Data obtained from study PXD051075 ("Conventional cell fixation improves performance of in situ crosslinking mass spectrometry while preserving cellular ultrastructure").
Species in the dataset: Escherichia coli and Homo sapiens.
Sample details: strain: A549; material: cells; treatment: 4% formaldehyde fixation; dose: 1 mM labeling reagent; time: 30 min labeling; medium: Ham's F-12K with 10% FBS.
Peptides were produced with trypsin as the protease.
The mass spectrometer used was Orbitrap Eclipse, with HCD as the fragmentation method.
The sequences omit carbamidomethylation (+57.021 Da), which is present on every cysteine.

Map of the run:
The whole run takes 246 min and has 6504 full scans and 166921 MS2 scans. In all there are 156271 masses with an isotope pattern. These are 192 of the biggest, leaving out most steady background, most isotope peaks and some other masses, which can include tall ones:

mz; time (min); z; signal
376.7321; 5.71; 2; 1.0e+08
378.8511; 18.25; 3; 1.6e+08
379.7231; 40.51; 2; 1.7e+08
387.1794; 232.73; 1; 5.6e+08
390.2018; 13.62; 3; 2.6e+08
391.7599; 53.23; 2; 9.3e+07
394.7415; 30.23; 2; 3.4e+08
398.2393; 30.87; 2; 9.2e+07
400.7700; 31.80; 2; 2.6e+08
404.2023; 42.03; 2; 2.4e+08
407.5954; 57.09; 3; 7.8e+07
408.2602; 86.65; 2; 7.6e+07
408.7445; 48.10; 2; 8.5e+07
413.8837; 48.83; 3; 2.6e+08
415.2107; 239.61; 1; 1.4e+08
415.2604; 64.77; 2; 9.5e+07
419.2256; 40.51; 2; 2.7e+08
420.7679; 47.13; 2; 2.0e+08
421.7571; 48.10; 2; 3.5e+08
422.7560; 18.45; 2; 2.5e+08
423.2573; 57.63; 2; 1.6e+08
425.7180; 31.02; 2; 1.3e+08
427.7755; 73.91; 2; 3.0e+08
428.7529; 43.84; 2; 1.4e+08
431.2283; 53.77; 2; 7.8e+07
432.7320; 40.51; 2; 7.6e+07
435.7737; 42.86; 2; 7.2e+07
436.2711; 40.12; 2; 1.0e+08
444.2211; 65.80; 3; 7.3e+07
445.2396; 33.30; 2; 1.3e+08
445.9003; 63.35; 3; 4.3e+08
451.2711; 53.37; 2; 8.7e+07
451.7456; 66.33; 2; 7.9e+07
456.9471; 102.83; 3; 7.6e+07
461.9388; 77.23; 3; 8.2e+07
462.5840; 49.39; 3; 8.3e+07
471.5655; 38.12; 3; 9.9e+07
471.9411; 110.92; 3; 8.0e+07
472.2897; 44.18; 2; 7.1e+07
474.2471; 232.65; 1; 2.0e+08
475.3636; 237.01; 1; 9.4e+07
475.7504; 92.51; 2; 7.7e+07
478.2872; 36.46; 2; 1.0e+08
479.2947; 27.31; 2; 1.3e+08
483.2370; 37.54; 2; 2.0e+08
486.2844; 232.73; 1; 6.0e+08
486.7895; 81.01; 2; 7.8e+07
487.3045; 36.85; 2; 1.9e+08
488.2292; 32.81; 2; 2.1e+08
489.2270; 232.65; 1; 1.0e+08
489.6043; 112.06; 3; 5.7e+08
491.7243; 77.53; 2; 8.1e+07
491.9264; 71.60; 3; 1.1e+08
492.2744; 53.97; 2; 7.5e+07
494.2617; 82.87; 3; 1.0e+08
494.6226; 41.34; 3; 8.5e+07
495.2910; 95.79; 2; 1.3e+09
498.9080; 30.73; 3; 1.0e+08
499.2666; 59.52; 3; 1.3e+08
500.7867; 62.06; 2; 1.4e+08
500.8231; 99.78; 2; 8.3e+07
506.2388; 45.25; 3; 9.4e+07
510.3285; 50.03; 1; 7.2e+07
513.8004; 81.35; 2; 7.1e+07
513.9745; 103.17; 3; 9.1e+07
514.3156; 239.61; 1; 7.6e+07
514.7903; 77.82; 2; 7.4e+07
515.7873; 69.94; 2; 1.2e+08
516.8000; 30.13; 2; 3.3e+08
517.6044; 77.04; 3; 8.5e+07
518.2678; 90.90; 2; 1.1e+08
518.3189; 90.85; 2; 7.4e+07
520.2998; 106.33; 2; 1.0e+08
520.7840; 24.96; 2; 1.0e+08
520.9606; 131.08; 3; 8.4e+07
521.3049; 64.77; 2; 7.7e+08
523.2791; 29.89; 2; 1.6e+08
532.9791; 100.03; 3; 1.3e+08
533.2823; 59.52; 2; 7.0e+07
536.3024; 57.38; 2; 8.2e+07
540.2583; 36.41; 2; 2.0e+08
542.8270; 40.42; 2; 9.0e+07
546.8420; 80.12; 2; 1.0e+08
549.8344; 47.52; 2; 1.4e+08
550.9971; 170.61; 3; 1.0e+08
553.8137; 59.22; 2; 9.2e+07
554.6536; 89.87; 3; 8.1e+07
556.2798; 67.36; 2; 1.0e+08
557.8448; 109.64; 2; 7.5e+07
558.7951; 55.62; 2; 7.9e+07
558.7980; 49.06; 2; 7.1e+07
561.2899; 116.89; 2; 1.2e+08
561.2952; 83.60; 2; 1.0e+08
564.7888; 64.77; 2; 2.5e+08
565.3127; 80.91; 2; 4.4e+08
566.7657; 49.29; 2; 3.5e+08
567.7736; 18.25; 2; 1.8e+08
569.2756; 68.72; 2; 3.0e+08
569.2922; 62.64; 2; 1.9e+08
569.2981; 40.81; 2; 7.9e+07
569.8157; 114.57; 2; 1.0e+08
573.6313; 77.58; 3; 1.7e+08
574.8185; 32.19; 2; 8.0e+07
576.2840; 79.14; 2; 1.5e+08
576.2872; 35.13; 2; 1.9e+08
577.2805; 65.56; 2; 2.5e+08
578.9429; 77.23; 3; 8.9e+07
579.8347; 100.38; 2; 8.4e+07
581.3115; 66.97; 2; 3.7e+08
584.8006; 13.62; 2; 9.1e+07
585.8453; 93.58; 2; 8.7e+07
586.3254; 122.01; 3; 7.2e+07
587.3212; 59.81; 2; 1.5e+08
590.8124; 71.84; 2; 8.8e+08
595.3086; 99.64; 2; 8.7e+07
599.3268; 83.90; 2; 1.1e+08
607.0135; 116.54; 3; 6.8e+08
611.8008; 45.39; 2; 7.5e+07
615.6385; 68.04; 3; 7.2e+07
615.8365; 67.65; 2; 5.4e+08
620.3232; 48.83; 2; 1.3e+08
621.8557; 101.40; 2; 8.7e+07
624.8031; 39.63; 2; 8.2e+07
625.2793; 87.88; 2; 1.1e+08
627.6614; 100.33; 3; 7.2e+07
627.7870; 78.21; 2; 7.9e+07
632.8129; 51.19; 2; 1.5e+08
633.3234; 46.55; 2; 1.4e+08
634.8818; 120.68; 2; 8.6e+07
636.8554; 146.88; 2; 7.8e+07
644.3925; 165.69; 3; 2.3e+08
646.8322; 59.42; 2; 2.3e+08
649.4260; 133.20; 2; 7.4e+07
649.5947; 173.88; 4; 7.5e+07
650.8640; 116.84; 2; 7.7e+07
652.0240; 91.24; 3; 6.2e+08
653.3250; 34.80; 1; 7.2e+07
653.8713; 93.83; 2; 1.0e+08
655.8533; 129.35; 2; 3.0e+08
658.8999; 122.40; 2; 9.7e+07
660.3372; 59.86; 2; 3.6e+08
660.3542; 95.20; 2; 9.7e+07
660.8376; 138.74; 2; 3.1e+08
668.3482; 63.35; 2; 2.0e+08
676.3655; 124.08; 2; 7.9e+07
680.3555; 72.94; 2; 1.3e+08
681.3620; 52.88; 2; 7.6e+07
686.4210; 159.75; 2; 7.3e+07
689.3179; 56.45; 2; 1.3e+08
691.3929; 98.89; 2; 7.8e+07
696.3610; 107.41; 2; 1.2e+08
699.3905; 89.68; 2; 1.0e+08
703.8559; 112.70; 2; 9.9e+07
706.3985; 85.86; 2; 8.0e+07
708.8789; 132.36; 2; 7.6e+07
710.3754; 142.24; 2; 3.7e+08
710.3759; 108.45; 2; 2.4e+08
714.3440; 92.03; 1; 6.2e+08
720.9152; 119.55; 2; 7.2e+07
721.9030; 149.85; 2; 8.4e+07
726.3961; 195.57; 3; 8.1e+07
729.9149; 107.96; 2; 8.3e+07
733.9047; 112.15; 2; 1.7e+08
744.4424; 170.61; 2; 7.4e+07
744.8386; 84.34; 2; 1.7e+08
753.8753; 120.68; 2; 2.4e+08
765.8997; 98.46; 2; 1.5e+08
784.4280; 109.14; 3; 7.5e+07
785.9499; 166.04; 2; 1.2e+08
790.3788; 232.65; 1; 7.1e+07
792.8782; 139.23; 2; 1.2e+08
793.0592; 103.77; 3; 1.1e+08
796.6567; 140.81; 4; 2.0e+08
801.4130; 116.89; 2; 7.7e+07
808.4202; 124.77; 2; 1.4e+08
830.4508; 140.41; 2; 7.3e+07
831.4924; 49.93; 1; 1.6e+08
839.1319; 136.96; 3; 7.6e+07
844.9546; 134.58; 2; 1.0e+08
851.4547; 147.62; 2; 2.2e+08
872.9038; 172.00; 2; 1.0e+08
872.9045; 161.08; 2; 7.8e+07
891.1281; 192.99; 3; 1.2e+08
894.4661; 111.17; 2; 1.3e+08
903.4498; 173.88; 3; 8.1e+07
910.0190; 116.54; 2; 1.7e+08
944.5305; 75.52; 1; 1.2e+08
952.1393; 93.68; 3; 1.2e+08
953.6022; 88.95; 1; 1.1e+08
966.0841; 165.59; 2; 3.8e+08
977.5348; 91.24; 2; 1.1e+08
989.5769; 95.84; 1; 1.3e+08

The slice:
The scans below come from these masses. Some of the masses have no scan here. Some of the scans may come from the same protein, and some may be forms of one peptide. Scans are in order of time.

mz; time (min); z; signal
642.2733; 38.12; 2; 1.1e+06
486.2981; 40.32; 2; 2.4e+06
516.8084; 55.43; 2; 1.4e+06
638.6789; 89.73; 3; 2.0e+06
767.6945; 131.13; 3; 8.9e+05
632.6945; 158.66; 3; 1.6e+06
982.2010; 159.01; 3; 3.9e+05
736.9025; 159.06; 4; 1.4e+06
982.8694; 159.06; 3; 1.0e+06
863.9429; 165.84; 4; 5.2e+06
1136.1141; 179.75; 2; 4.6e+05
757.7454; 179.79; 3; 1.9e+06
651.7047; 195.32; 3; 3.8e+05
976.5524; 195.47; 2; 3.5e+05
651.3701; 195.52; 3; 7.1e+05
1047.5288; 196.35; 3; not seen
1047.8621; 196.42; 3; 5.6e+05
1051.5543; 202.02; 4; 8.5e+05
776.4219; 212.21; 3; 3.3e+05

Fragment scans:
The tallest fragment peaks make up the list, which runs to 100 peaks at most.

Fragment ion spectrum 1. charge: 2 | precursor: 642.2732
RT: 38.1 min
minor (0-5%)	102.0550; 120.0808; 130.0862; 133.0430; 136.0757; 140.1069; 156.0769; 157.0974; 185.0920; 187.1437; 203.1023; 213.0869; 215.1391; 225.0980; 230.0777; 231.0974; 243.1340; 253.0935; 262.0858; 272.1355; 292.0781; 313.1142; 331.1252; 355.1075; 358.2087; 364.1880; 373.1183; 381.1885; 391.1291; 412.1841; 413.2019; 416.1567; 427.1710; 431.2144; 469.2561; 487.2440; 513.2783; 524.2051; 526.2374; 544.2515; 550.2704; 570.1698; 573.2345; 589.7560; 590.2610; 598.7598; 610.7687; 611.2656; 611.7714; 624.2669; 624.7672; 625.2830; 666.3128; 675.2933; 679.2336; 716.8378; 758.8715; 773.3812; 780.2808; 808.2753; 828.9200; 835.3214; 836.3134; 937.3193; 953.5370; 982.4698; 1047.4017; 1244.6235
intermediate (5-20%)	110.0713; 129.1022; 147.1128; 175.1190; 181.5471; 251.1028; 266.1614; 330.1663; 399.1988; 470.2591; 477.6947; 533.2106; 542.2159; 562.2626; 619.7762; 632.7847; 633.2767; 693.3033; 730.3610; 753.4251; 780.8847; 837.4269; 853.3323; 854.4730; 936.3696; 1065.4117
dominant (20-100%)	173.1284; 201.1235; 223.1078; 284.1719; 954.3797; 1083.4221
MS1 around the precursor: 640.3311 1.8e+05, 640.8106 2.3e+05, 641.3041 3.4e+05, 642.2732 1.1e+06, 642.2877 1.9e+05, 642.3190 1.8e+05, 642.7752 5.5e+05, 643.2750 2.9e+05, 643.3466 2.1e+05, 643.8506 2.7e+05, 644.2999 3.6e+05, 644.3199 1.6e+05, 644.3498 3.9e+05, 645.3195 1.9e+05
Peak labels: 147.1128 [y1 +K]; 284.1719 [y2 +H]; 399.1988 [y3 +D]; 562.2626 [y4 +Y]; 693.3033 [y5 +M]; 853.3323 [y6 +C]; 427.1710 [y6++]; 954.3797 [y7 +T]; 477.6947 [y7++]; 1083.4221 [y8 +E]; 542.2159 [y8++]; 598.7598 [y9++ +L]; 201.1235 [b2 +SL]; 330.1663 [b3 +E]; 431.2144 [b4 +T]; 129.1022 [y1-H2O]; 130.0862 [y1-NH3]; 266.1614 [y2-H2O]; 381.1885 [y3-H2O]; 544.2515 [y4-H2O]; 675.2933 [y5-H2O]; 835.3214 [y6-H2O]; 836.3134 [y6-NH3]; 936.3696 [y7-H2O]; 1065.4117 [y8-H2O]; 533.2106 [y8-H2O++]; 589.7560 [y9-H2O++]; 413.2019 [b4-H2O]; 573.2345 [b5-H2O]; 173.1284 [a2]; 203.1023 [int(ET-CO)]; 213.0869 [int(ET-H2O)]; 215.1391 [int(LE-CO)]; 225.0980 [int(DH-CO)]; 231.0974 [int(ET)]; 243.1340 [int(LE)]; 253.0935 [int(DH)]; 262.0858 [int(TC)]; 292.0781 [int(CM)]; 373.1183 [int(ETC-H2O)]; 391.1291 [int(ETC)]; 416.1567 [int(YDH)]; 570.1698 [int(CMYD)]; 102.0550 [immonium E]; 110.0713 [immonium H]; 133.0430 [immonium C(cam)]; 136.0757 [immonium Y]; 590.2610 [y9-H2O++ isotope]
Top candidate: SLETCMYDHK
Conf.: secure, 99%
Protein: Cytoplasmic dynein 1 heavy chain 1 (DYNC1H1, Q14204)

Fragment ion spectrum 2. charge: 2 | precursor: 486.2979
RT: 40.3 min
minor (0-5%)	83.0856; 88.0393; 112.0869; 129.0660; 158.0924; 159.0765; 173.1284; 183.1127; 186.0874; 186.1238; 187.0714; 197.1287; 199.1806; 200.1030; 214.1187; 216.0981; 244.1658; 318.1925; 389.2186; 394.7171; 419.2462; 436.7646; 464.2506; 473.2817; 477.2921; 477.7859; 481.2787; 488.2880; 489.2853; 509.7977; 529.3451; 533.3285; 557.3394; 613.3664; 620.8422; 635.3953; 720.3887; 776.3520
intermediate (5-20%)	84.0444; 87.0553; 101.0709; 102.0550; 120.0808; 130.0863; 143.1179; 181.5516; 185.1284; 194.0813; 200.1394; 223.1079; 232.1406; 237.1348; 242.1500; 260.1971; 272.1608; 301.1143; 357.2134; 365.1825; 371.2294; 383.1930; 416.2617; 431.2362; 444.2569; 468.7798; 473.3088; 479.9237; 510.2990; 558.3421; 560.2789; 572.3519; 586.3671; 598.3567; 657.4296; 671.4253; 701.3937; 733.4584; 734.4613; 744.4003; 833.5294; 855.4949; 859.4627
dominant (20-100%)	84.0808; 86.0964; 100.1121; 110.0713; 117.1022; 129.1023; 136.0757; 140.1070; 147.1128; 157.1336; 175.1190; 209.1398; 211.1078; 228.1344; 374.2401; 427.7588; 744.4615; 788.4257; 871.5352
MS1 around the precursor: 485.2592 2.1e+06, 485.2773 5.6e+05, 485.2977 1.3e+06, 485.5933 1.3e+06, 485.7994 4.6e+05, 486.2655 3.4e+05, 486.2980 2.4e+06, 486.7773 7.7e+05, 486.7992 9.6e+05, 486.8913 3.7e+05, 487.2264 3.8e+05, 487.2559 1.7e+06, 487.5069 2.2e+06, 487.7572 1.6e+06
Peak labels: 147.1128 [y1 +K]; 260.1971 [y2 +L]; 374.2401 [y3 +N]; 473.3088 [y4 +V]; 657.4296 [y5 +K(+56.03)]; 744.4615 [y6 +S]; 436.7646 [y7++ +Q]; 228.1344 [b2 +VQ]; 598.3567 [b5 +SK(+56.03)V]; 129.1023 [y1-H2O]; 130.0863 [y1-NH3]; 357.2134 [y3-NH3]; 855.4949 [y7-NH3]; 427.7588 [y7-H2O++]; 211.1078 [b2-NH3]; 481.2787 [b4-H2O]; 200.1394 [a2]; 477.2921 [parent-H2O++]; 477.7859 [parent-NH3++]; 371.2294 [int(SK(+56.03)V)]; 84.0444 [immonium Q-NH3]; 84.0808 [immonium K-NH3]; 86.0964 [immonium L/I]; 87.0553 [immonium N]; 101.0709 [immonium Q]
Top candidate: VQSK(+56.03)VNLK
Conf.: probable, 90%
Protein: Cytoplasmic dynein 1 heavy chain 1 (DYNC1H1, Q14204)

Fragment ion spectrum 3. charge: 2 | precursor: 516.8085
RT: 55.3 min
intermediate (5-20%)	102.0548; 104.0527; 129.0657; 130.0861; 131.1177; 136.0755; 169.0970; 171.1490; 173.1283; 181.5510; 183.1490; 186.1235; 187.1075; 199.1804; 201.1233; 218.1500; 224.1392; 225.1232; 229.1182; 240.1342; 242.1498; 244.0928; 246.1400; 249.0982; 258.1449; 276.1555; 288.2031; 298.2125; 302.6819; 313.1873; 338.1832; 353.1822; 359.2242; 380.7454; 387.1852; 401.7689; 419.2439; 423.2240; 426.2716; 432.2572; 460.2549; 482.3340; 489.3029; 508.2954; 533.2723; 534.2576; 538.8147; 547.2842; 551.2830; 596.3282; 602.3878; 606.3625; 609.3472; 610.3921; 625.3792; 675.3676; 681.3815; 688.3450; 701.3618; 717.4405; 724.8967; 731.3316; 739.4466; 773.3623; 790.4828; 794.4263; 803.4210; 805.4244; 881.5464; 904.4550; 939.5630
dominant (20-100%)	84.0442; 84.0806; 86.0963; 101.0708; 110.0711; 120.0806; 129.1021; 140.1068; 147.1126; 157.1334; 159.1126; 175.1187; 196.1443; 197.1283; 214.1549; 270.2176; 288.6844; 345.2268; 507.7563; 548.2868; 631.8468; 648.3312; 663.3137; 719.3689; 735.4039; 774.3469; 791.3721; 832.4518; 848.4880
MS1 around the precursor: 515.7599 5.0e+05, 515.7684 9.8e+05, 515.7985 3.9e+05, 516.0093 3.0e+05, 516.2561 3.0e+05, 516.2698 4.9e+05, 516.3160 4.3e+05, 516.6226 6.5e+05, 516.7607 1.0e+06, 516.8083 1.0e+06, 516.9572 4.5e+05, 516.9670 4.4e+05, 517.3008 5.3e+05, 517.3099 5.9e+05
Peak labels: 147.1126 [y1 +K]; 276.1555 [y2 +E]; 423.2240 [y3 +F]; 551.2830 [y4 +Q]; 735.4039 [y5 +K(+56.03)]; 848.4880 [y6 +I]; 298.2125 [b2 +K(+56.03)I]; 482.3340 [b3 +K(+56.03)]; 610.3921 [b4 +Q]; 129.1021 [y1-H2O]; 130.0861 [y1-NH3]; 258.1449 [y2-H2O]; 533.2723 [y4-H2O]; 534.2576 [y4-NH3]; 739.4466 [b5-H2O]; 157.1334 [a1]; 270.2176 [a2]; 508.2954 [parent-NH3++]; 426.2716 [int(IK(+56.03)Q)]; 460.2549 [int(K(+56.03)QF)]; 84.0442 [immonium E-H2O]; 84.0806 [immonium K-NH3]; 86.0963 [immonium L/I]; 101.0708 [immonium Q]; 102.0548 [immonium E]; 120.0806 [immonium F]
Top candidate: K(+56.03)IK(+56.03)QFEK
Conf.: probable, 90%
Protein: Cytoplasmic dynein 1 heavy chain 1 (DYNC1H1, Q14204)

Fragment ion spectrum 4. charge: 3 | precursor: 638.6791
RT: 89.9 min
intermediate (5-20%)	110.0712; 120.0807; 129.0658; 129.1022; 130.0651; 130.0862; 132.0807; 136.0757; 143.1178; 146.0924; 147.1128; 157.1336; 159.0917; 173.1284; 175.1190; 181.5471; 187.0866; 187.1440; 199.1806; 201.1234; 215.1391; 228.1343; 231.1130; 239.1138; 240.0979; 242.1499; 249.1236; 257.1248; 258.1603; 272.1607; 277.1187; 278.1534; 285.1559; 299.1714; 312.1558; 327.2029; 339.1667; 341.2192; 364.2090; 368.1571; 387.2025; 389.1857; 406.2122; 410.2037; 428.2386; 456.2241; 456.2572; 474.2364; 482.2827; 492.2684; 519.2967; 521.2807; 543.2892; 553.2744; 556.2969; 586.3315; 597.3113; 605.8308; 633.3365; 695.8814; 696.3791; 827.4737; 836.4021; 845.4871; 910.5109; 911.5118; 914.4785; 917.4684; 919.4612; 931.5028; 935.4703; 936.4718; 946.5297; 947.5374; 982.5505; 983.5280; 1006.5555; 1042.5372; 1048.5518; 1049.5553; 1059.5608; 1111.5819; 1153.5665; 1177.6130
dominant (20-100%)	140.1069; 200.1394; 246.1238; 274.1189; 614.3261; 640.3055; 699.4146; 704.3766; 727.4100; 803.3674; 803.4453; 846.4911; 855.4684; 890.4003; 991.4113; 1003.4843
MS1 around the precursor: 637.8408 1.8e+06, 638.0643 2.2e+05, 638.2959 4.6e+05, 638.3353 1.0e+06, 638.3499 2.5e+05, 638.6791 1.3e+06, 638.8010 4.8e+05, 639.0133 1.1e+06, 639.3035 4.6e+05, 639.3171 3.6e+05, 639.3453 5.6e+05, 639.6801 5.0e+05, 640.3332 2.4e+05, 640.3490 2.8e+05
Peak labels: 147.1128 [y1 +K]; 278.1534 [y2 +M]; 406.2122 [y3 +Q]; 519.2967 [y4 +L]; 633.3365 [y5 +N]; 704.3766 [y6 +A]; 803.4453 [y7 +V]; 931.5028 [y8 +Q]; 1059.5608 [y9 +Q]; 456.2572 [b3 +RK(+56.03)D]; 543.2892 [b4 +S]; 614.3261 [b5 +A]; 727.4100 [b6 +I]; 364.2090 [b6++]; 855.4684 [b7 +Q]; 428.2386 [b7++]; 983.5280 [b8 +Q]; 492.2684 [b8++]; 1111.5819 [b9 +Q]; 556.2969 [b9++]; 605.8308 [b10++ +V]; 129.1022 [y1-H2O]; 130.0862 [y1-NH3]; 389.1857 [y3-NH3]; 914.4785 [y8-NH3]; 1042.5372 [y9-NH3]; 586.3315 [a5]; 699.4146 [a6]; 827.4737 [a7]; 272.1607 [int(SAI)]; 285.1559 [int(VAN)]; 299.1714 [int(QVA)]
Top candidate: RK(+56.03)DSAIQQQVANLQMK
Conf.: probable, 90%
Protein: Cytoplasmic dynein 1 heavy chain 1 (DYNC1H1, Q14204)

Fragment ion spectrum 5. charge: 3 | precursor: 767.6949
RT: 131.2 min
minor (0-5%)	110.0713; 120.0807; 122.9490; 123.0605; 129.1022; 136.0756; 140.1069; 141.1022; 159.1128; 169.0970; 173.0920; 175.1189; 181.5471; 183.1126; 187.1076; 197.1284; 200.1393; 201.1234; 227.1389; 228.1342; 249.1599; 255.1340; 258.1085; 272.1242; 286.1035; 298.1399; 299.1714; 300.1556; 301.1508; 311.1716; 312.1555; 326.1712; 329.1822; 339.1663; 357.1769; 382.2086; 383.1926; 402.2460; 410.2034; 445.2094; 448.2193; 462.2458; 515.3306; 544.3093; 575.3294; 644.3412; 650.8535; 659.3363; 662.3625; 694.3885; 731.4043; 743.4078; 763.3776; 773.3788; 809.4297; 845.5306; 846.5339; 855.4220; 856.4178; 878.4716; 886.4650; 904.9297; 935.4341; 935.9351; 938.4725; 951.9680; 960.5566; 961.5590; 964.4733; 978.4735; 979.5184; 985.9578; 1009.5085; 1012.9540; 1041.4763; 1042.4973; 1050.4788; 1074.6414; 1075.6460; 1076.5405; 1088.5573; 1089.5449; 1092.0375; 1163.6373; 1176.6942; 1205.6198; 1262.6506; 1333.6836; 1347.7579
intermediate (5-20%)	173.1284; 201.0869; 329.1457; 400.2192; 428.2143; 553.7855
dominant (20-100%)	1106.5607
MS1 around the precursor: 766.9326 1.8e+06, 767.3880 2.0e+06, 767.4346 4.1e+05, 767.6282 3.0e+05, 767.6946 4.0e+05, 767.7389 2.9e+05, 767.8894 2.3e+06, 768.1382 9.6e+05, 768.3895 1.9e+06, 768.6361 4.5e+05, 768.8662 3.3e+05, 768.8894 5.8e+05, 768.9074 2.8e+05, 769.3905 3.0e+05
Peak labels: 175.1189 [y1 +R]; 402.2460 [y3 +LN]; 515.3306 [y4 +I]; 731.4043 [y6 +SE]; 878.4716 [y7 +F]; 979.5184 [y8 +T]; 1163.6373 [y9 +K(+56.03)]; 650.8535 [y10++ +H]; 855.4220 [y13++ +MYD]; 935.4341 [y14++ +C]; 985.9578 [y15++ +T]; 1050.4788 [y16++ +E]; 201.1234 [b2 +SL]; 1041.4763 [y16-H2O++]; 183.1126 [b2-H2O]; 312.1555 [b3-H2O]; 173.1284 [a2]; 110.0713 [immonium H]; 120.0807 [immonium F]; 136.0756 [immonium Y]; 935.9351 [y14++ isotope]
Top candidate: SLETCMYDHK(+56.03)TFSEILNR via the M+1 peak
Conf.: uncertain, 40%
Protein: Cytoplasmic dynein 1 heavy chain 1 (DYNC1H1, Q14204), if the peptide is right

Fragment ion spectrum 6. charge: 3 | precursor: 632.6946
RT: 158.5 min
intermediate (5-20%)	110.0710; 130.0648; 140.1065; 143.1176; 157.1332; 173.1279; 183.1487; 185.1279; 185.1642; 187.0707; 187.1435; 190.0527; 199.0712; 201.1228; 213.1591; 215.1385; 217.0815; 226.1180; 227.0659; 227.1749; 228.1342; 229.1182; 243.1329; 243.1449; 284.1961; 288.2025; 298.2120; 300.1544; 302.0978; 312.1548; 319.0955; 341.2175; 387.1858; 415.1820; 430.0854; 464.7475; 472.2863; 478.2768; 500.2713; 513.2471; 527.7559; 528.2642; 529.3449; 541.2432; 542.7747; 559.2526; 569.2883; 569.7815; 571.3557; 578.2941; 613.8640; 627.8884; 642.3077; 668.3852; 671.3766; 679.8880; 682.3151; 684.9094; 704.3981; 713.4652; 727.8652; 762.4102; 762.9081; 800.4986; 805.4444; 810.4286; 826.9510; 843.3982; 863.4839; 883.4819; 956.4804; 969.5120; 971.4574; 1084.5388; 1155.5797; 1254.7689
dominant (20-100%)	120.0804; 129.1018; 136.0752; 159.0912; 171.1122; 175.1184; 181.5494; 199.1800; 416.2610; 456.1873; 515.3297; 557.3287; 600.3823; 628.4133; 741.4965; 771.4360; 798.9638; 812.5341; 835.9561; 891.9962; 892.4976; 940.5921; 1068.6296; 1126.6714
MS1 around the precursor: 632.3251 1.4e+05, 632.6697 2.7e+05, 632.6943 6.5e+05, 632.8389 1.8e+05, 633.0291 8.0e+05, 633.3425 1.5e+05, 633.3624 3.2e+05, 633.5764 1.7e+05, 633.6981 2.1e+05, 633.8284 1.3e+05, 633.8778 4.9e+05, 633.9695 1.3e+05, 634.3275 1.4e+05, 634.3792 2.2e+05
Peak labels: 175.1184 [y1 +R]; 288.2025 [y2 +I]; 416.2610 [y3 +Q]; 515.3297 [y4 +V]; 628.4133 [y5 +L]; 741.4965 [y6 +L]; 812.5341 [y7 +A]; 940.5921 [y8 +Q]; 1126.6714 [y9 +W]; 1254.7689 [y10 +K]; 627.8884 [y10++]; 684.9094 [y11++ +N]; 798.9638 [y13++ +DL]; 863.4839 [y14++ +E]; 891.9962 [y15++ +G]; 171.1122 [b2 +LG]; 300.1544 [b3 +E]; 415.1820 [b4 +D]; 528.2642 [b5 +L]; 642.3077 [b6 +N]; 956.4804 [b8 +KW]; 1084.5388 [b9 +Q]; 542.7747 [b9++]; 1155.5797 [b10 +A]; 578.2941 [b10++]; 883.4819 [y15-NH3++]; 569.2883 [b10-H2O++]; 569.7815 [b10-NH3++]; 143.1176 [a2]; 387.1858 [a4]; 500.2713 [a5]; 157.1332 [int(AL-CO)]; 185.1279 [int(AL)]; 185.1642 [int(LV-CO)]; 187.0707 [int(GE)]; 199.1800 [int(LL-CO)]; 201.1228 [int(DL-CO)]; 213.1591 [int(LV)]; 227.1749 [int(LL)]; 228.1342 [int(LN)]; 229.1182 [int(DL)]; 243.1449 [int(NK)]; 298.2120 [int(ALL)]; 302.0978 [int(GED)]; 341.2175 [int(LVQ)]; 159.0912 [immonium W]; 892.4976 [y15++ isotope]
Top candidate: LGEDLNKWQALLVQIR
Conf.: secure, 99%
Protein: Cytoplasmic dynein 1 heavy chain 1 (DYNC1H1, Q14204)

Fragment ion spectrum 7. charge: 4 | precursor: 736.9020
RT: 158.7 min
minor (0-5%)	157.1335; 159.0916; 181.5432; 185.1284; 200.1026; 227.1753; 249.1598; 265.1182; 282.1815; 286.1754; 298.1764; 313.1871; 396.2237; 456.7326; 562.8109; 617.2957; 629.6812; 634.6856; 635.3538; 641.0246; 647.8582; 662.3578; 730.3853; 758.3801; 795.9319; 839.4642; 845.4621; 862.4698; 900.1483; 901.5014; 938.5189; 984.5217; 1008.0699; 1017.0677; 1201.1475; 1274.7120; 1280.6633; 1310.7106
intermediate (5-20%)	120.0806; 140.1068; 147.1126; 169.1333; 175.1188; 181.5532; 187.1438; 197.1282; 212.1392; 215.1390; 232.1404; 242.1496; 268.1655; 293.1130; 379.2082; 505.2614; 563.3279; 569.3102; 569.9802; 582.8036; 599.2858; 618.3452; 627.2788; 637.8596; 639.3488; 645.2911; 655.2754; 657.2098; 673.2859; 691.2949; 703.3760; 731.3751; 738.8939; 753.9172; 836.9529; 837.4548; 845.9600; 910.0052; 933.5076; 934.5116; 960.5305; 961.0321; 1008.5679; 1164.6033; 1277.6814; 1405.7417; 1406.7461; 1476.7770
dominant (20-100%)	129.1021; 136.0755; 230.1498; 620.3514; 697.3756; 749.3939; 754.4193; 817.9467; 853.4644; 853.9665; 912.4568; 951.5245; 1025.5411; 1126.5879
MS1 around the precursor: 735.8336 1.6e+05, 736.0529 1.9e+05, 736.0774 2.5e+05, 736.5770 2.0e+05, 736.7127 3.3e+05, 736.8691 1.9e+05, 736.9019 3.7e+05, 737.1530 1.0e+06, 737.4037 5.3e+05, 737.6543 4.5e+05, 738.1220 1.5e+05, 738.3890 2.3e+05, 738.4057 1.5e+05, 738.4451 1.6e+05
Peak labels: 175.1188 [y1 +R]; 232.1404 [y2 +G]; 379.2082 [y3 +F]; 563.3279 [y4 +K(+56.03)]; 620.3514 [y5 +G]; 749.3939 [y6 +E]; 912.4568 [y7 +Y]; 456.7326 [y7++]; 1025.5411 [y8 +I]; 1126.5879 [y9 +T]; 1310.7106 [y11 +AL]; 230.1498 [b2 +TK]; 697.3756 [b13++]; 753.9172 [b14++ +L]; 817.9467 [b15++ +Q]; 853.4644 [b16++ +A]; 569.3102 [b16+++]; 910.0052 [b17++ +L]; 960.5305 [b18++ +T]; 1017.0677 [b19++ +I]; 212.1392 [b2-H2O]; 901.5014 [b17-NH3++]; 951.5245 [b18-H2O++]; 1008.0699 [b19-H2O++]; 1008.5679 [b19-NH3++]; 157.1335 [int(AL-CO)]; 169.1333 [int(PV-CO)]; 185.1284 [int(AL)]; 187.1438 [int(LT-CO)]; 197.1282 [int(PV)]; 200.1026 [int(QA)]; 215.1390 [int(LT)]; 242.1496 [int(LQ)]; 265.1182 [int(YE-CO)]; 268.1655 [int(ALT-H2O)]; 286.1754 [int(ALT)]; 293.1130 [int(YE)]; 298.1764 [int(PVT)]; 313.1871 [int(ALQ)]; 120.0806 [immonium F]; 136.0755 [immonium Y]; 754.4193 [b14++ isotope]; 853.9665 [b16++ isotope]; 961.0321 [b18++ isotope]
Top candidate: TKPVTGNLRPEEALQALTIYEGK(+56.03)FGR
Conf.: probable, 90%
Protein: Cytoplasmic dynein 1 heavy chain 1 (DYNC1H1, Q14204)

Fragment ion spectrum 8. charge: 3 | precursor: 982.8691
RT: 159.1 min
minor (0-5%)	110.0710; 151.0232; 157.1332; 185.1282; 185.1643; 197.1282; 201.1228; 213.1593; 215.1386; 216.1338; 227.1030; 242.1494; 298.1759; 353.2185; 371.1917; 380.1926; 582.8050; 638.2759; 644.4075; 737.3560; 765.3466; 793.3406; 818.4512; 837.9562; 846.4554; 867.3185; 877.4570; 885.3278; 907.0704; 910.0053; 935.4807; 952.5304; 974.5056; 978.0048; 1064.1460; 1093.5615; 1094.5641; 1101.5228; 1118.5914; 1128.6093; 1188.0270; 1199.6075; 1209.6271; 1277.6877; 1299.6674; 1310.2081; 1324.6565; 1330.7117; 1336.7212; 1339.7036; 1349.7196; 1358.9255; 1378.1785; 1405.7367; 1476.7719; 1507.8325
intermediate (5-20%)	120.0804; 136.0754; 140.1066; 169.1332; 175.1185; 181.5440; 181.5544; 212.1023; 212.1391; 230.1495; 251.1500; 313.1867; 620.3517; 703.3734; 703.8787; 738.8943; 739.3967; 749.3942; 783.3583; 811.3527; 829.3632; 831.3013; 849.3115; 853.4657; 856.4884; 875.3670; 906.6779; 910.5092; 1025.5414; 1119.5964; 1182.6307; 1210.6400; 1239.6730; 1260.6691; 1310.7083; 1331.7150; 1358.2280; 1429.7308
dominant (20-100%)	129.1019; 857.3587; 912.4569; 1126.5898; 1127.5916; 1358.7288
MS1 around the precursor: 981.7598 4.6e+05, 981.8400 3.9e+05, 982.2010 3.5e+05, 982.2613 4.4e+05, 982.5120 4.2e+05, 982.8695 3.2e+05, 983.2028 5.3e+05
Peak labels: 175.1185 [y1 +R]; 620.3517 [y5]; 749.3942 [y6 +E]; 912.4569 [y7 +Y]; 1025.5414 [y8 +I]; 1126.5898 [y9 +T]; 1239.6730 [y10 +L]; 1310.7083 [y11 +A]; 1358.2280 [y24++]; 230.1495 [b2 +TK]; 853.4657 [b16++]; 910.0053 [b17++ +L]; 1349.7196 [y24-NH3++]; 212.1391 [b2-H2O]; 1182.6307 [b22-H2O++]; 298.1759 [int(PVT)]; 313.1867 [int(ALQ)]; 371.1917 [int(EGK(+56.03))]; 120.0804 [immonium F]; 136.0754 [immonium Y]; 910.5092 [b17++ isotope]; 1127.5916 [y9 isotope]; 1358.7288 [y24++ isotope]
Top candidate: TKPVTGNLRPEEALQALTIYEGK(+56.03)FGR via the M+2 peak
Conf.: uncertain, 40%
Protein: Cytoplasmic dynein 1 heavy chain 1 (DYNC1H1, Q14204), if the peptide is right

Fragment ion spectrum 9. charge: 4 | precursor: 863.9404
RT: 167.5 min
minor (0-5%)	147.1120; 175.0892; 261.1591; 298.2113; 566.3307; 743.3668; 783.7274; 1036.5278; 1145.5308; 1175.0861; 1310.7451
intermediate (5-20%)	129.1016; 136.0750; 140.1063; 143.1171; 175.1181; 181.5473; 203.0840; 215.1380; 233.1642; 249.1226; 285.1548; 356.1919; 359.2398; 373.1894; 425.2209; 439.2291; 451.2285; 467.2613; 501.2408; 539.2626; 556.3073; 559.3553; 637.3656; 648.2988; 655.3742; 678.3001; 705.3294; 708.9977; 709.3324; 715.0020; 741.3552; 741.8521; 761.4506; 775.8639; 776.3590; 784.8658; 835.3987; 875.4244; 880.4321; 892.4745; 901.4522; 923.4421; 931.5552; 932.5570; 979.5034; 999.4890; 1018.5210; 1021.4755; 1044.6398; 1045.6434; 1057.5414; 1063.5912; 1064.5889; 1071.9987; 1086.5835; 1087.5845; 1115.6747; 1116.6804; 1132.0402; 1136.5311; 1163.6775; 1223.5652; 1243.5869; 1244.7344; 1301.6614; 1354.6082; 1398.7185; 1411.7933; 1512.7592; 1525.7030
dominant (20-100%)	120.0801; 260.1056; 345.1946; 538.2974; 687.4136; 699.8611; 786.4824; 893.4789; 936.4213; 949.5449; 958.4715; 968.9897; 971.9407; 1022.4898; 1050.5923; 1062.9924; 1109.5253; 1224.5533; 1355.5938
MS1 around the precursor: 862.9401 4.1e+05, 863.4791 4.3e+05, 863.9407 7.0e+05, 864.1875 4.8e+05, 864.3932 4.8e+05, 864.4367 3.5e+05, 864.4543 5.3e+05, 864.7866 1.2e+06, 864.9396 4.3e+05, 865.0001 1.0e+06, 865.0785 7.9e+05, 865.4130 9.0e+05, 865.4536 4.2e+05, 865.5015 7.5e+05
Peak labels: 175.1181 [y1 +R]; 359.2398 [y2 +K(+56.03)]; 559.3553 [y4 +SL]; 687.4136 [y5 +Q]; 786.4824 [y6 +V]; 949.5449 [y7 +Y]; 1050.5923 [y8 +T]; 1163.6775 [y9 +I]; 1310.7451 [y10 +F]; 1411.7933 [y11 +T]; 892.4745 [y15++]; 501.2408 [b4]; 743.3668 [b6 +LE]; 741.3552 [b13++]; 784.8658 [b14++ +S]; 835.3987 [b15++ +T]; 936.4213 [b17++ +SD]; 971.9407 [b18++ +A]; 648.2988 [b18+++]; 1021.4755 [b19++ +V]; 1071.9987 [b20++ +T]; 715.0020 [b20+++]; 1145.5308 [b21++ +F]; 775.8639 [b14-H2O++]; 776.3590 [b14-NH3++]; 1062.9924 [b20-H2O++]; 1136.5311 [b21-H2O++]; 1243.5869 [b23-H2O++]; 120.0801 [immonium F]; 136.0750 [immonium Y]; 741.8521 [b13++ isotope]
Top candidate: SRQELEQHSVDTASTSDAVTFITYVQSLK(+56.03)R
Conf.: probable, 90%
Protein: Cytoplasmic dynein 1 heavy chain 1 (DYNC1H1, Q14204)

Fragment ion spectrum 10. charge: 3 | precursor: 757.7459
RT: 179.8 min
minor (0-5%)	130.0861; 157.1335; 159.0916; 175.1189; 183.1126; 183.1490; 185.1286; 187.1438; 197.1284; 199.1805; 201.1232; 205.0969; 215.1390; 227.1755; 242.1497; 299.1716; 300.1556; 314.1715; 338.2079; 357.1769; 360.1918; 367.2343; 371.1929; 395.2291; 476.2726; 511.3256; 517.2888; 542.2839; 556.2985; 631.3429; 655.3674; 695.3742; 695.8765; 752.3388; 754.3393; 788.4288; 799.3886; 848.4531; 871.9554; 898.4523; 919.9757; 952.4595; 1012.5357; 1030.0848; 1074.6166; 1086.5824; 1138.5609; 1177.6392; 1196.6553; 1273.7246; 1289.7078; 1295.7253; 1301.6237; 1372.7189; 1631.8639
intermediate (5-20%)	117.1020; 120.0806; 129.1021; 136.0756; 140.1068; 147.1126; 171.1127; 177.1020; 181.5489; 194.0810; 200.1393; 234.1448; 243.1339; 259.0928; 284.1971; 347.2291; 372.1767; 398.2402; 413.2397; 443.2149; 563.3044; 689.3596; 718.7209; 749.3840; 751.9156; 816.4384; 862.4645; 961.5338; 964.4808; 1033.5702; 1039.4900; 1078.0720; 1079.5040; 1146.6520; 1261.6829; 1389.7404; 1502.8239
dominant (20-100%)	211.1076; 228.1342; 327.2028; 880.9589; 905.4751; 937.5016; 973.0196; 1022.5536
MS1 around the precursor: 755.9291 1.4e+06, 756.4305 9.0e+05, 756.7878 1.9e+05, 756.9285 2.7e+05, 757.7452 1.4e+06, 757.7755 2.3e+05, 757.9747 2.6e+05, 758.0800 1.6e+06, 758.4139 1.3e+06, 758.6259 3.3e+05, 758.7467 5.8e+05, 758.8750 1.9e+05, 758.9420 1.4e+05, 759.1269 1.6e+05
Peak labels: 147.1126 [y1 +K]; 234.1448 [y2 +S]; 347.2291 [y3 +L]; 476.2726 [y4 +E]; 563.3044 [y5 +S]; 749.3840 [y6 +W]; 848.4531 [y7 +V]; 905.4751 [y8 +G]; 1033.5702 [y9 +K]; 517.2888 [y9++]; 1146.6520 [y10 +L]; 1261.6829 [y11 +D]; 631.3429 [y11++]; 1389.7404 [y12 +Q]; 695.3742 [y12++]; 1502.8239 [y13 +L]; 751.9156 [y13++]; 1631.8639 [y14 +E]; 816.4384 [y14++]; 880.9589 [y15++ +E]; 937.5016 [y16++ +L]; 973.0196 [y17++ +A]; 1022.5536 [y18++ +V]; 1086.5824 [y19++ +Q]; 228.1342 [b2 +VQ]; 327.2028 [b3 +V]; 398.2402 [b4 +A]; 511.3256 [b5 +L]; 129.1021 [y1-H2O]; 130.0861 [y1-NH3]; 1372.7189 [y12-NH3]; 871.9554 [y15-H2O++]; 1078.0720 [y19-NH3++]; 211.1076 [b2-NH3]; 200.1393 [a2]; 157.1335 [int(AL-CO)]; 171.1127 [int(VA)]; 183.1126 [int(LS-H2O)]; 185.1286 [int(AL)]; 201.1232 [int(LS)]; 215.1390 [int(LE-CO)]; 242.1497 [int(LQ)]; 243.1339 [int(LE)]; 259.0928 [int(EE)]; 284.1971 [int(VAL)]; 299.1716 [int(QVA)]; 314.1715 [int(ALE)]; 357.1769 [int(LQD)]; 371.1929 [int(ELQ)]; 372.1767 [int(LEE)]; 413.2397 [int(VALE)]; 443.2149 [int(ALEE)]; 159.0916 [immonium W]; 695.8765 [y12++ isotope]
Top candidate: VQVALEELQDLKGVWSELSK
Conf.: secure, 99%
Protein: Cytoplasmic dynein 1 heavy chain 1 (DYNC1H1, Q14204)

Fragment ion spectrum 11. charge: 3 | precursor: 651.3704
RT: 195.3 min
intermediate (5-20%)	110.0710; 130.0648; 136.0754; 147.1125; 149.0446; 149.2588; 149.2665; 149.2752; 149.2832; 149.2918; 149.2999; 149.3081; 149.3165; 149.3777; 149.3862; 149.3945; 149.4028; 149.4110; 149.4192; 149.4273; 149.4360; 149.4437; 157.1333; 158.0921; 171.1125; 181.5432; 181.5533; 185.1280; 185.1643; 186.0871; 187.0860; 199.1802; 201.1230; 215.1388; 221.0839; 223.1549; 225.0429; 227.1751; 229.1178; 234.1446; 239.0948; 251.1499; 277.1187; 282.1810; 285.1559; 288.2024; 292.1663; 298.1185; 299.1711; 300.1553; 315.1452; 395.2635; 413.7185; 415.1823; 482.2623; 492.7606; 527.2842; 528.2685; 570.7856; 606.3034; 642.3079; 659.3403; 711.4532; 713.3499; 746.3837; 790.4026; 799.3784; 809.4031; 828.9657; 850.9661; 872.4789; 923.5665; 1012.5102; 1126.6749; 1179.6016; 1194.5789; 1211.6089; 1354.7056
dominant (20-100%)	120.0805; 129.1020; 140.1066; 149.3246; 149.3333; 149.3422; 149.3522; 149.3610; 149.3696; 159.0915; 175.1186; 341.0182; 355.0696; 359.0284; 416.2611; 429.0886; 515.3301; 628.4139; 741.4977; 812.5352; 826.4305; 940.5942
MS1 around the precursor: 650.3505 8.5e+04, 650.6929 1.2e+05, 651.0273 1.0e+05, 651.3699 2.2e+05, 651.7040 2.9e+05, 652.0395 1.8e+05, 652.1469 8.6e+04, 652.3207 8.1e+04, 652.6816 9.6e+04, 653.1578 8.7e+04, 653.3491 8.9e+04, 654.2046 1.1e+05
Relative to scan 6, the neutral mass is about 56.03 Da heavier. The peaks in common include that scan's y2, y3, y4, y5, y6, y7, y8 and y9. Moved by the same mass, divided by the ion's charge: that scan's b8 to 1012.5102, b9++ to 570.7856, b10 to 1211.6089, b10++ to 606.3034.
Peak labels: 175.1186 [y1 +R]; 288.2024 [y2 +I]; 416.2611 [y3 +Q]; 515.3301 [y4 +V]; 628.4139 [y5 +L]; 741.4977 [y6 +L]; 812.5352 [y7 +A]; 940.5942 [y8 +Q]; 1126.6749 [y9 +W]; 171.1125 [b2 +LG]; 300.1553 [b3 +E]; 415.1823 [b4 +D]; 528.2685 [b5 +L]; 642.3079 [b6 +N]; 826.4305 [b7 +K(+56.03)]; 413.7185 [b7++]; 1012.5102 [b8 +W]; 570.7856 [b9++ +Q]; 1211.6089 [b10 +A]; 606.3034 [b10++]; 158.0921 [y1-NH3]; 923.5665 [y8-NH3]; 809.4031 [b7-NH3]; 1194.5789 [b10-NH3]; 527.2842 [int(DLNK(+56.03))]; 159.0915 [immonium W]
Top candidate: LGEDLNK(+56.03)WQALLVQIR
Conf.: probable, 90%
Protein: Cytoplasmic dynein 1 heavy chain 1 (DYNC1H1, Q14204)

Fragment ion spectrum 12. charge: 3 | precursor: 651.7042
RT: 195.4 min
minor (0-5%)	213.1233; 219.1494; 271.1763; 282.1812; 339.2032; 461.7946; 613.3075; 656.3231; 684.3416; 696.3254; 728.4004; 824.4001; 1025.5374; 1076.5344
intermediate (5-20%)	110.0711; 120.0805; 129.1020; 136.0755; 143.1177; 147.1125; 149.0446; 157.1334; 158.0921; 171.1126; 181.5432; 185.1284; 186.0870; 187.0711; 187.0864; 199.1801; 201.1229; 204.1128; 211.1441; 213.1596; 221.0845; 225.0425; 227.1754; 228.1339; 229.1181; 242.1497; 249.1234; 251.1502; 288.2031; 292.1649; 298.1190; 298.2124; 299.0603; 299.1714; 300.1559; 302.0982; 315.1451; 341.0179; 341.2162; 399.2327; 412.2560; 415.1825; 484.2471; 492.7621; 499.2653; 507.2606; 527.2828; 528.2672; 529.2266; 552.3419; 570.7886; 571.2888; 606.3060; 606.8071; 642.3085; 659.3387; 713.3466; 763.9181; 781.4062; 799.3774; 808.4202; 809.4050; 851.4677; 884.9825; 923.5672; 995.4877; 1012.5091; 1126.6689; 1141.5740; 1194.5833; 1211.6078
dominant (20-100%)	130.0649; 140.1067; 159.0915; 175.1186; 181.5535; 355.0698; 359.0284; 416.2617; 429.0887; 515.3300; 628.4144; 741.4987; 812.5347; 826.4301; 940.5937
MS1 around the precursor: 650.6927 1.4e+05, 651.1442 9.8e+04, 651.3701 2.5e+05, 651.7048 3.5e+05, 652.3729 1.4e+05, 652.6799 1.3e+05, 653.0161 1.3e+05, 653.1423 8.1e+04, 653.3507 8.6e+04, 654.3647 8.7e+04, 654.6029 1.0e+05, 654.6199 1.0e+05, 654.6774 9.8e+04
Peak labels: 175.1186 [y1 +R]; 288.2031 [y2 +I]; 416.2617 [y3 +Q]; 515.3300 [y4 +V]; 628.4144 [y5 +L]; 741.4987 [y6 +L]; 812.5347 [y7 +A]; 940.5937 [y8 +Q]; 1126.6689 [y9 +W]; 171.1126 [b2 +LG]; 300.1559 [b3 +E]; 415.1825 [b4 +D]; 528.2672 [b5 +L]; 642.3085 [b6 +N]; 826.4301 [b7 +K(+56.03)]; 1012.5091 [b8 +W]; 570.7886 [b9++ +Q]; 1211.6078 [b10 +A]; 606.3060 [b10++]; 158.0921 [y1-NH3]; 271.1763 [y2-NH3]; 399.2327 [y3-NH3]; 923.5672 [y8-NH3]; 808.4202 [b7-H2O]; 809.4050 [b7-NH3]; 995.4877 [b8-NH3]; 1194.5833 [b10-NH3]; 143.1177 [a2]; 157.1334 [int(AL-CO)]; 185.1284 [int(AL)]; 187.0711 [int(GE)]; 199.1801 [int(LL-CO)]; 201.1229 [int(DL-CO)]; 213.1596 [int(LV)]; 227.1754 [int(LL)]; 228.1339 [int(LN)]; 229.1181 [int(DL)]; 242.1497 [int(QI)]; 298.2124 [int(ALL)]; 299.1714 [int(NK(+56.03))]; 302.0982 [int(GED)]; 315.1451 [int(WQ)]; 341.2162 [int(LVQ)]; 412.2560 [int(LNK(+56.03))]; 499.2653 [int(K(+56.03)WQ)]; 527.2828 [int(DLNK(+56.03))]; 613.3075 [int(NK(+56.03)WQ)]; 159.0915 [immonium W]; 571.2888 [b9++ isotope]; 606.8071 [b10++ isotope]
Top candidate: LGEDLNK(+56.03)WQALLVQIR via the M+1 peak
Conf.: probable, 90%
Protein: Cytoplasmic dynein 1 heavy chain 1 (DYNC1H1, Q14204)

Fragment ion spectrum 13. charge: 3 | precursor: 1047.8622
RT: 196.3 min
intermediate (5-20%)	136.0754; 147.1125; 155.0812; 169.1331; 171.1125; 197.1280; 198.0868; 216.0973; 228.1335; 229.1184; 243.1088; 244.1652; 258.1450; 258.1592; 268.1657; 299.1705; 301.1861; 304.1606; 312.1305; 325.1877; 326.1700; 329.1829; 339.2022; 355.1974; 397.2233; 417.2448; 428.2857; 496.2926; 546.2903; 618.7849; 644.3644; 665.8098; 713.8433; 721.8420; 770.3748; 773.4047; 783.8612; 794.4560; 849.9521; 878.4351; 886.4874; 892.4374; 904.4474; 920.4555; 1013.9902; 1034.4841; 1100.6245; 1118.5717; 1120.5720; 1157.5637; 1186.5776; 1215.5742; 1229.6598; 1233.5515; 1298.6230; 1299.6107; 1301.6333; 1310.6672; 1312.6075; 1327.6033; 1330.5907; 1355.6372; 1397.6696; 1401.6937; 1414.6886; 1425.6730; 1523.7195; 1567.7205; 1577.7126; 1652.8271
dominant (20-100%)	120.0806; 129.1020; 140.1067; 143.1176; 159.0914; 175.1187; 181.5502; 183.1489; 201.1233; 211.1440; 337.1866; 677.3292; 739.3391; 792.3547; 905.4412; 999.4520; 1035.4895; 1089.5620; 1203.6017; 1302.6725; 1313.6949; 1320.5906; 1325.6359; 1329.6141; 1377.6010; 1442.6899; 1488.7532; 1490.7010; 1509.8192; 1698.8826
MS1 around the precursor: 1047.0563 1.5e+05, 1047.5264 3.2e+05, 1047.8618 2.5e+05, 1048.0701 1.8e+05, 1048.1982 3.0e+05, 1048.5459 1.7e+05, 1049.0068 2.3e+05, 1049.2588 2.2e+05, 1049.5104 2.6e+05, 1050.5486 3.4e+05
Peak labels: 175.1187 [y1 +R]; 304.1606 [y2 +E]; 417.2448 [y3 +I]; 546.2903 [y4 +E]; 677.3292 [y5 +M]; 792.3547 [y6 +D]; 905.4412 [y7 +L]; 1089.5620 [y8 +K(+56.03)]; 1203.6017 [y9 +N]; 1302.6725 [y10 +V]; 1488.7532 [y11 +W]; 1698.8826 [y13 +PI]; 849.9521 [y13++]; 171.1125 [b2 +AV]; 878.4351 [b8]; 1215.5742 [b11 +SYS]; 1329.6141 [b12 +N]; 1442.6899 [b13 +L]; 721.8420 [b13++]; 770.3748 [b14++ +P]; 1652.8271 [b15 +I]; 1118.5717 [b19++]; 1186.5776 [y9-NH3]; 1425.6730 [b13-NH3]; 143.1176 [a2]; 258.1450 [a3]; 1414.6886 [a13]; 325.1877 [int(NLP)]; 397.2233 [int(PIW)]; 496.2926 [int(PIWV)]; 794.4560 [int(PIWVNK(+56.03))]; 136.0754 [immonium Y]; 159.0914 [immonium W]
Top candidate: AVDDLNLHSYSNLPIWVNK(+56.03)LDMEIER via the M+1 peak
Conf.: probable, 90%
Protein: Cytoplasmic dynein 1 heavy chain 1 (DYNC1H1, Q14204)

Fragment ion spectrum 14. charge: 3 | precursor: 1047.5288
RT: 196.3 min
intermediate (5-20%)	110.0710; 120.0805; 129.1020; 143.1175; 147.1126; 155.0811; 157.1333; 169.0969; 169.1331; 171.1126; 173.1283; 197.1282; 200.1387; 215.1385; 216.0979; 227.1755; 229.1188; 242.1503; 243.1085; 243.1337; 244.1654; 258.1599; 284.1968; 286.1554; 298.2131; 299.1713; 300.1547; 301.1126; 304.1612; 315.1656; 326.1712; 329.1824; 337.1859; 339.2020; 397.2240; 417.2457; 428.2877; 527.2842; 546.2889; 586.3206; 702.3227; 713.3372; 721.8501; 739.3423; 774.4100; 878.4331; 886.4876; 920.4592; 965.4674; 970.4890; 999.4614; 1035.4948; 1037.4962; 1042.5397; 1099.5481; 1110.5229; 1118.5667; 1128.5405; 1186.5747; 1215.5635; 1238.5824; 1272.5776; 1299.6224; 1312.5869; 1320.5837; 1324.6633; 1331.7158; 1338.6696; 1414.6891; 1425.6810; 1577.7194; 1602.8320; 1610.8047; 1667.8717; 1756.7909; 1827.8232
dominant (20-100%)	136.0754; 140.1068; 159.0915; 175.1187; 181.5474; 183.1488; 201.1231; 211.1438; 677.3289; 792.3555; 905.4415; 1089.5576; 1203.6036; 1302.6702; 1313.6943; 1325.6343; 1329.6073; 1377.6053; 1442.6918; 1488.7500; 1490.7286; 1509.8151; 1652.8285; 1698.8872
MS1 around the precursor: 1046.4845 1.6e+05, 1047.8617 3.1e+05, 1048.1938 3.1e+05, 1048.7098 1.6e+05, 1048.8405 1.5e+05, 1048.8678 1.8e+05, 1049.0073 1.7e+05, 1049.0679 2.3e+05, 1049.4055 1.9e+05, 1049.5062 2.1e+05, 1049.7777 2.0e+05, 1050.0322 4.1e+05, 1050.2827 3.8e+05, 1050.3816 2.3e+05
Peak labels: 175.1187 [y1 +R]; 304.1612 [y2 +E]; 417.2457 [y3 +I]; 546.2889 [y4 +E]; 677.3289 [y5 +M]; 792.3555 [y6 +D]; 905.4415 [y7 +L]; 1089.5576 [y8 +K(+56.03)]; 1203.6036 [y9 +N]; 1302.6702 [y10 +V]; 1488.7500 [y11 +W]; 1698.8872 [y13 +PI]; 171.1126 [b2 +AV]; 878.4331 [b8]; 965.4674 [b9 +S]; 1128.5405 [b10 +Y]; 1215.5635 [b11 +S]; 1329.6073 [b12 +N]; 1442.6918 [b13 +L]; 721.8501 [b13++]; 1652.8285 [b15 +PI]; 1118.5667 [b19++]; 1186.5747 [y9-NH3]; 1110.5229 [b10-H2O]; 1312.5869 [b12-NH3]; 713.3372 [b13-NH3++]; 143.1175 [a2]; 1414.6891 [a13]; 183.1488 [int(LP-CO)]; 201.1231 [int(DL-CO)]; 211.1438 [int(LP)]; 215.1385 [int(EI-CO)]; 229.1188 [int(DL)]; 243.1337 [int(EI)]; 258.1599 [int(WV-CO)]; 286.1554 [int(WV)]; 298.2131 [int(K(+56.03)L)]; 299.1713 [int(NK(+56.03))]; 315.1656 [int(SNL)]; 397.2240 [int(PIW)]; 527.2842 [int(NK(+56.03)LD)]; 110.0710 [immonium H]; 136.0754 [immonium Y]; 159.0915 [immonium W]
Top candidate: AVDDLNLHSYSNLPIWVNK(+56.03)LDMEIER
Conf.: probable, 90%
Protein: Cytoplasmic dynein 1 heavy chain 1 (DYNC1H1, Q14204)

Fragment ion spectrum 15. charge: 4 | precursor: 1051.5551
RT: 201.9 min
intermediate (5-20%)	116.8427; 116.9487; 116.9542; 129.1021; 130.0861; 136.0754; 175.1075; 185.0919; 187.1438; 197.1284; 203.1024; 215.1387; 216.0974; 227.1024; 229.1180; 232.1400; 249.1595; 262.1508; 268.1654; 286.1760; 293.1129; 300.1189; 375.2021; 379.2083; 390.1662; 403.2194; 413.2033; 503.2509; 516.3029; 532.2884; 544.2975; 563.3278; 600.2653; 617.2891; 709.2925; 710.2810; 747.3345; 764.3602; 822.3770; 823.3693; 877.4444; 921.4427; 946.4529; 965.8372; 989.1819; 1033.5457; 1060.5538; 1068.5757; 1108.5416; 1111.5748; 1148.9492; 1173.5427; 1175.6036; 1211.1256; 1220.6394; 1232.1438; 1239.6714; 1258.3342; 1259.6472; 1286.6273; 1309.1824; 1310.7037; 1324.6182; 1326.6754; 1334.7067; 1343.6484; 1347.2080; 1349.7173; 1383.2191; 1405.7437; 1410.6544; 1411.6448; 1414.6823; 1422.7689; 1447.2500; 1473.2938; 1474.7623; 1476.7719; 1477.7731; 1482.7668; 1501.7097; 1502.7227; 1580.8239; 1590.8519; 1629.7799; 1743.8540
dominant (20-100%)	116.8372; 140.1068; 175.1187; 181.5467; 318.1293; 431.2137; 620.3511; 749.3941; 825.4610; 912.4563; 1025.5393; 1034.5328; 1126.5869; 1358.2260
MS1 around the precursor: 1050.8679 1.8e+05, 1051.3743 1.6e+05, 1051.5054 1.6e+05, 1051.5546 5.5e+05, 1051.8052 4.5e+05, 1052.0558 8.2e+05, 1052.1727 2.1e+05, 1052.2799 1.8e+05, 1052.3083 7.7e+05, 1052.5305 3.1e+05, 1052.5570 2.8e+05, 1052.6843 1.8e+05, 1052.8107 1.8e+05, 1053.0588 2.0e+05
Compared with scan 7, this peptide measures about 1258.61 Da heavier. The peaks in common include that scan's y3, y4, y5, y6, y7, y8, y9 and y11. Shifted by that mass, divided by the ion's charge: that scan's b13++ to 1326.6754 (b23++ here), b14++ to 1383.2191 (b24++ here), b15++ to 1447.2500 (b25++ here), b16++ to 1482.7668 (b26++ here).
Peak labels: 175.1187 [y1 +R]; 232.1400 [y2 +G]; 379.2083 [y3 +F]; 563.3278 [y4 +K(+56.03)]; 620.3511 [y5 +G]; 749.3941 [y6 +E]; 375.2021 [y6++]; 912.4563 [y7 +Y]; 1025.5393 [y8 +I]; 1126.5869 [y9 +T]; 1239.6714 [y10 +L]; 1310.7037 [y11 +A]; 1358.2260 [y24++]; 1220.6394 [y31+++]; 1258.3342 [y32+++ +L]; 203.1024 [b2 +TT]; 318.1293 [b3 +D]; 431.2137 [b4 +L]; 544.2975 [b5 +L]; 946.4529 [b8 +TDW]; 1326.6754 [b23++]; 1383.2191 [b24++ +L]; 1447.2500 [b25++ +Q]; 1482.7668 [b26++ +A]; 1349.7173 [y24-NH3++]; 185.0919 [b2-H2O]; 300.1189 [b3-H2O]; 413.2033 [b4-H2O]; 1286.6273 [b11-H2O]; 1580.8239 [b28-H2O++]; 175.1075 [a2]; 403.2194 [a4]; 516.3029 [a5]; 187.1438 [int(LT-CO)]; 197.1284 [int(PV)]; 215.1387 [int(LT)]; 227.1024 [int(PE)]; 229.1180 [int(DL)]; 268.1654 [int(TK(+56.03)-H2O)]; 286.1760 [int(TK(+56.03))]; 293.1129 [int(YE)]; 136.0754 [immonium Y]
Top candidate: TTDLLTDWEKTK(+56.03)PVTGNLRPEEALQALTIYEGK(+56.03)FGR
Conf.: uncertain, 60%
Alternative assignments: TTDLLTDWEK(+56.03)TKPVTGNLRPEEALQALTIYEGK(+56.03)FGR, outside chance, 30%
Protein: Cytoplasmic dynein 1 heavy chain 1 (DYNC1H1, Q14204)

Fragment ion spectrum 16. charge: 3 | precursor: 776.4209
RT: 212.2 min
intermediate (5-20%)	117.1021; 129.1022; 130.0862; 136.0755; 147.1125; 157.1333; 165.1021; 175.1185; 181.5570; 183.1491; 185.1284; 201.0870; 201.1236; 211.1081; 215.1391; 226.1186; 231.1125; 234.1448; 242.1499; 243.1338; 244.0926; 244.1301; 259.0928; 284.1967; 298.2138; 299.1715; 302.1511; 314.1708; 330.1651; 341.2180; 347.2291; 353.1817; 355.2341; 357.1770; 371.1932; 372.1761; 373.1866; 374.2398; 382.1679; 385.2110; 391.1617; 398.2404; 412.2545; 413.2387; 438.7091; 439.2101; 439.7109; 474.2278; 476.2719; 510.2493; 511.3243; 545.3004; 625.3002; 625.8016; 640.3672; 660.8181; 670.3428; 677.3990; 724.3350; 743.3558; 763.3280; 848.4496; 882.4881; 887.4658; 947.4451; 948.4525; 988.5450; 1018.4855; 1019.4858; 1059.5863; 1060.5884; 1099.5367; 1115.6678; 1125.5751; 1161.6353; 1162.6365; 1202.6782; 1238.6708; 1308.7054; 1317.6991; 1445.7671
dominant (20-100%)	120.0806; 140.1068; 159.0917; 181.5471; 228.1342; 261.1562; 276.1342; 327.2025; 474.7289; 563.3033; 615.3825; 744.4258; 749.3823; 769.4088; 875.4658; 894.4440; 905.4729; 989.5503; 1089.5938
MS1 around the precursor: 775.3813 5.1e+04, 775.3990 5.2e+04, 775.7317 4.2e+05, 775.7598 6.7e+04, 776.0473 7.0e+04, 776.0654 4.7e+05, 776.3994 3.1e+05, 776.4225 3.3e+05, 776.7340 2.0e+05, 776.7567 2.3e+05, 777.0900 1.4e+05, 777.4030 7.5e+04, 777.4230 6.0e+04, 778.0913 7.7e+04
Against scan 10, this peptide measures about 56.03 Da heavier. Recurring here: scan 10's y1, y2, y3, y4, y5, y6, y7 and y8. Moved by the same mass, divided by the ion's charge: that scan's y9 to 1089.5938, y9++ to 545.3004, y10 to 1202.6782, y11 to 1317.6991, y12 to 1445.7671.
Peak labels: 147.1125 [y1 +K]; 234.1448 [y2 +S]; 347.2291 [y3 +L]; 476.2719 [y4 +E]; 563.3033 [y5 +S]; 749.3823 [y6 +W]; 848.4496 [y7 +V]; 905.4729 [y8 +G]; 1089.5938 [y9 +K(+56.03)]; 545.3004 [y9++]; 1202.6782 [y10 +L]; 1317.6991 [y11 +D]; 1445.7671 [y12 +Q]; 228.1342 [b2 +VQ]; 327.2025 [b3 +V]; 398.2404 [b4 +A]; 511.3243 [b5 +L]; 640.3672 [b6 +E]; 769.4088 [b7 +E]; 882.4881 [b8 +L]; 1125.5751 [b10 +QD]; 1238.6708 [b11 +L]; 129.1022 [y1-H2O]; 130.0862 [y1-NH3]; 887.4658 [y8-H2O]; 211.1081 [b2-NH3]; 284.1967 [int(VAL)]; 299.1715 [int(QVA)]; 314.1708 [int(ALE)]; 330.1651 [int(SEL)]; 341.2180 [int(K(+56.03)GV)]; 353.1817 [int(ELQ-H2O)]; 355.2341 [int(LK(+56.03)G)]; 357.1770 [int(LQD)]; 371.1932 [int(ELQ)]; 372.1761 [int(LEE)]; 373.1866 [int(VWS)]; 412.2545 [int(QVAL)]; 413.2387 [int(DLK(+56.03))]; 159.0917 [immonium W]
Top candidate: VQVALEELQDLK(+56.03)GVWSELSK
Conf.: probable, 90%
Protein: Cytoplasmic dynein 1 heavy chain 1 (DYNC1H1, Q14204)

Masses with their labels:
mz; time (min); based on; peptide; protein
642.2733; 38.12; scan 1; SLETCMYDHK; DYNC1H1
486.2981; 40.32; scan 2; VQSK(+56.03)VNLK; DYNC1H1
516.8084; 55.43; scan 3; K(+56.03)IK(+56.03)QFEK; DYNC1H1
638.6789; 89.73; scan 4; RK(+56.03)DSAIQQQVANLQMK; DYNC1H1
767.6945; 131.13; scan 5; SLETCMYDHK(+56.03)TFSEILNR via the M+1 peak (only a guess); DYNC1H1, if the peptide is right
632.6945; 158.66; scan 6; LGEDLNKWQALLVQIR; DYNC1H1
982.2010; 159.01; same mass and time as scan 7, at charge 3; TKPVTGNLRPEEALQALTIYEGK(+56.03)FGR; DYNC1H1
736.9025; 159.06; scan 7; TKPVTGNLRPEEALQALTIYEGK(+56.03)FGR; DYNC1H1
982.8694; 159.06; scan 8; TKPVTGNLRPEEALQALTIYEGK(+56.03)FGR via the M+2 peak (only a guess); DYNC1H1, if the peptide is right
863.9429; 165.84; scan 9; SRQELEQHSVDTASTSDAVTFITYVQSLK(+56.03)R; DYNC1H1
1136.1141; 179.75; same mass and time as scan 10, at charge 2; VQVALEELQDLKGVWSELSK; DYNC1H1
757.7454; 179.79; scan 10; VQVALEELQDLKGVWSELSK; DYNC1H1
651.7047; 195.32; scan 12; LGEDLNK(+56.03)WQALLVQIR via the M+1 peak; DYNC1H1
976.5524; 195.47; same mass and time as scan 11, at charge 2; LGEDLNK(+56.03)WQALLVQIR; DYNC1H1
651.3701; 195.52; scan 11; LGEDLNK(+56.03)WQALLVQIR; DYNC1H1
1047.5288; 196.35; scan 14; AVDDLNLHSYSNLPIWVNK(+56.03)LDMEIER; DYNC1H1
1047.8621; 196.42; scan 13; AVDDLNLHSYSNLPIWVNK(+56.03)LDMEIER via the M+1 peak; DYNC1H1
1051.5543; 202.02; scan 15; TTDLLTDWEKTK(+56.03)PVTGNLRPEEALQALTIYEGK(+56.03)FGR (site uncertain); DYNC1H1
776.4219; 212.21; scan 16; VQVALEELQDLK(+56.03)GVWSELSK; DYNC1H1

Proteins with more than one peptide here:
- Scans 1, 2, 3, 4, 6, 7, 9, 10, 11, 12, 13, 14, 15 and 16: 10 peptides of Cytoplasmic dynein 1 heavy chain 1 (DYNC1H1, Q14204). These scans cover residues 863-872, 884-909, 1072-1087, 1112-1119, 1149-1185, 1227-1242, 1254-1289 and 1319-1338 of its 4646 residues. Scans 5 and 8 may belong here too.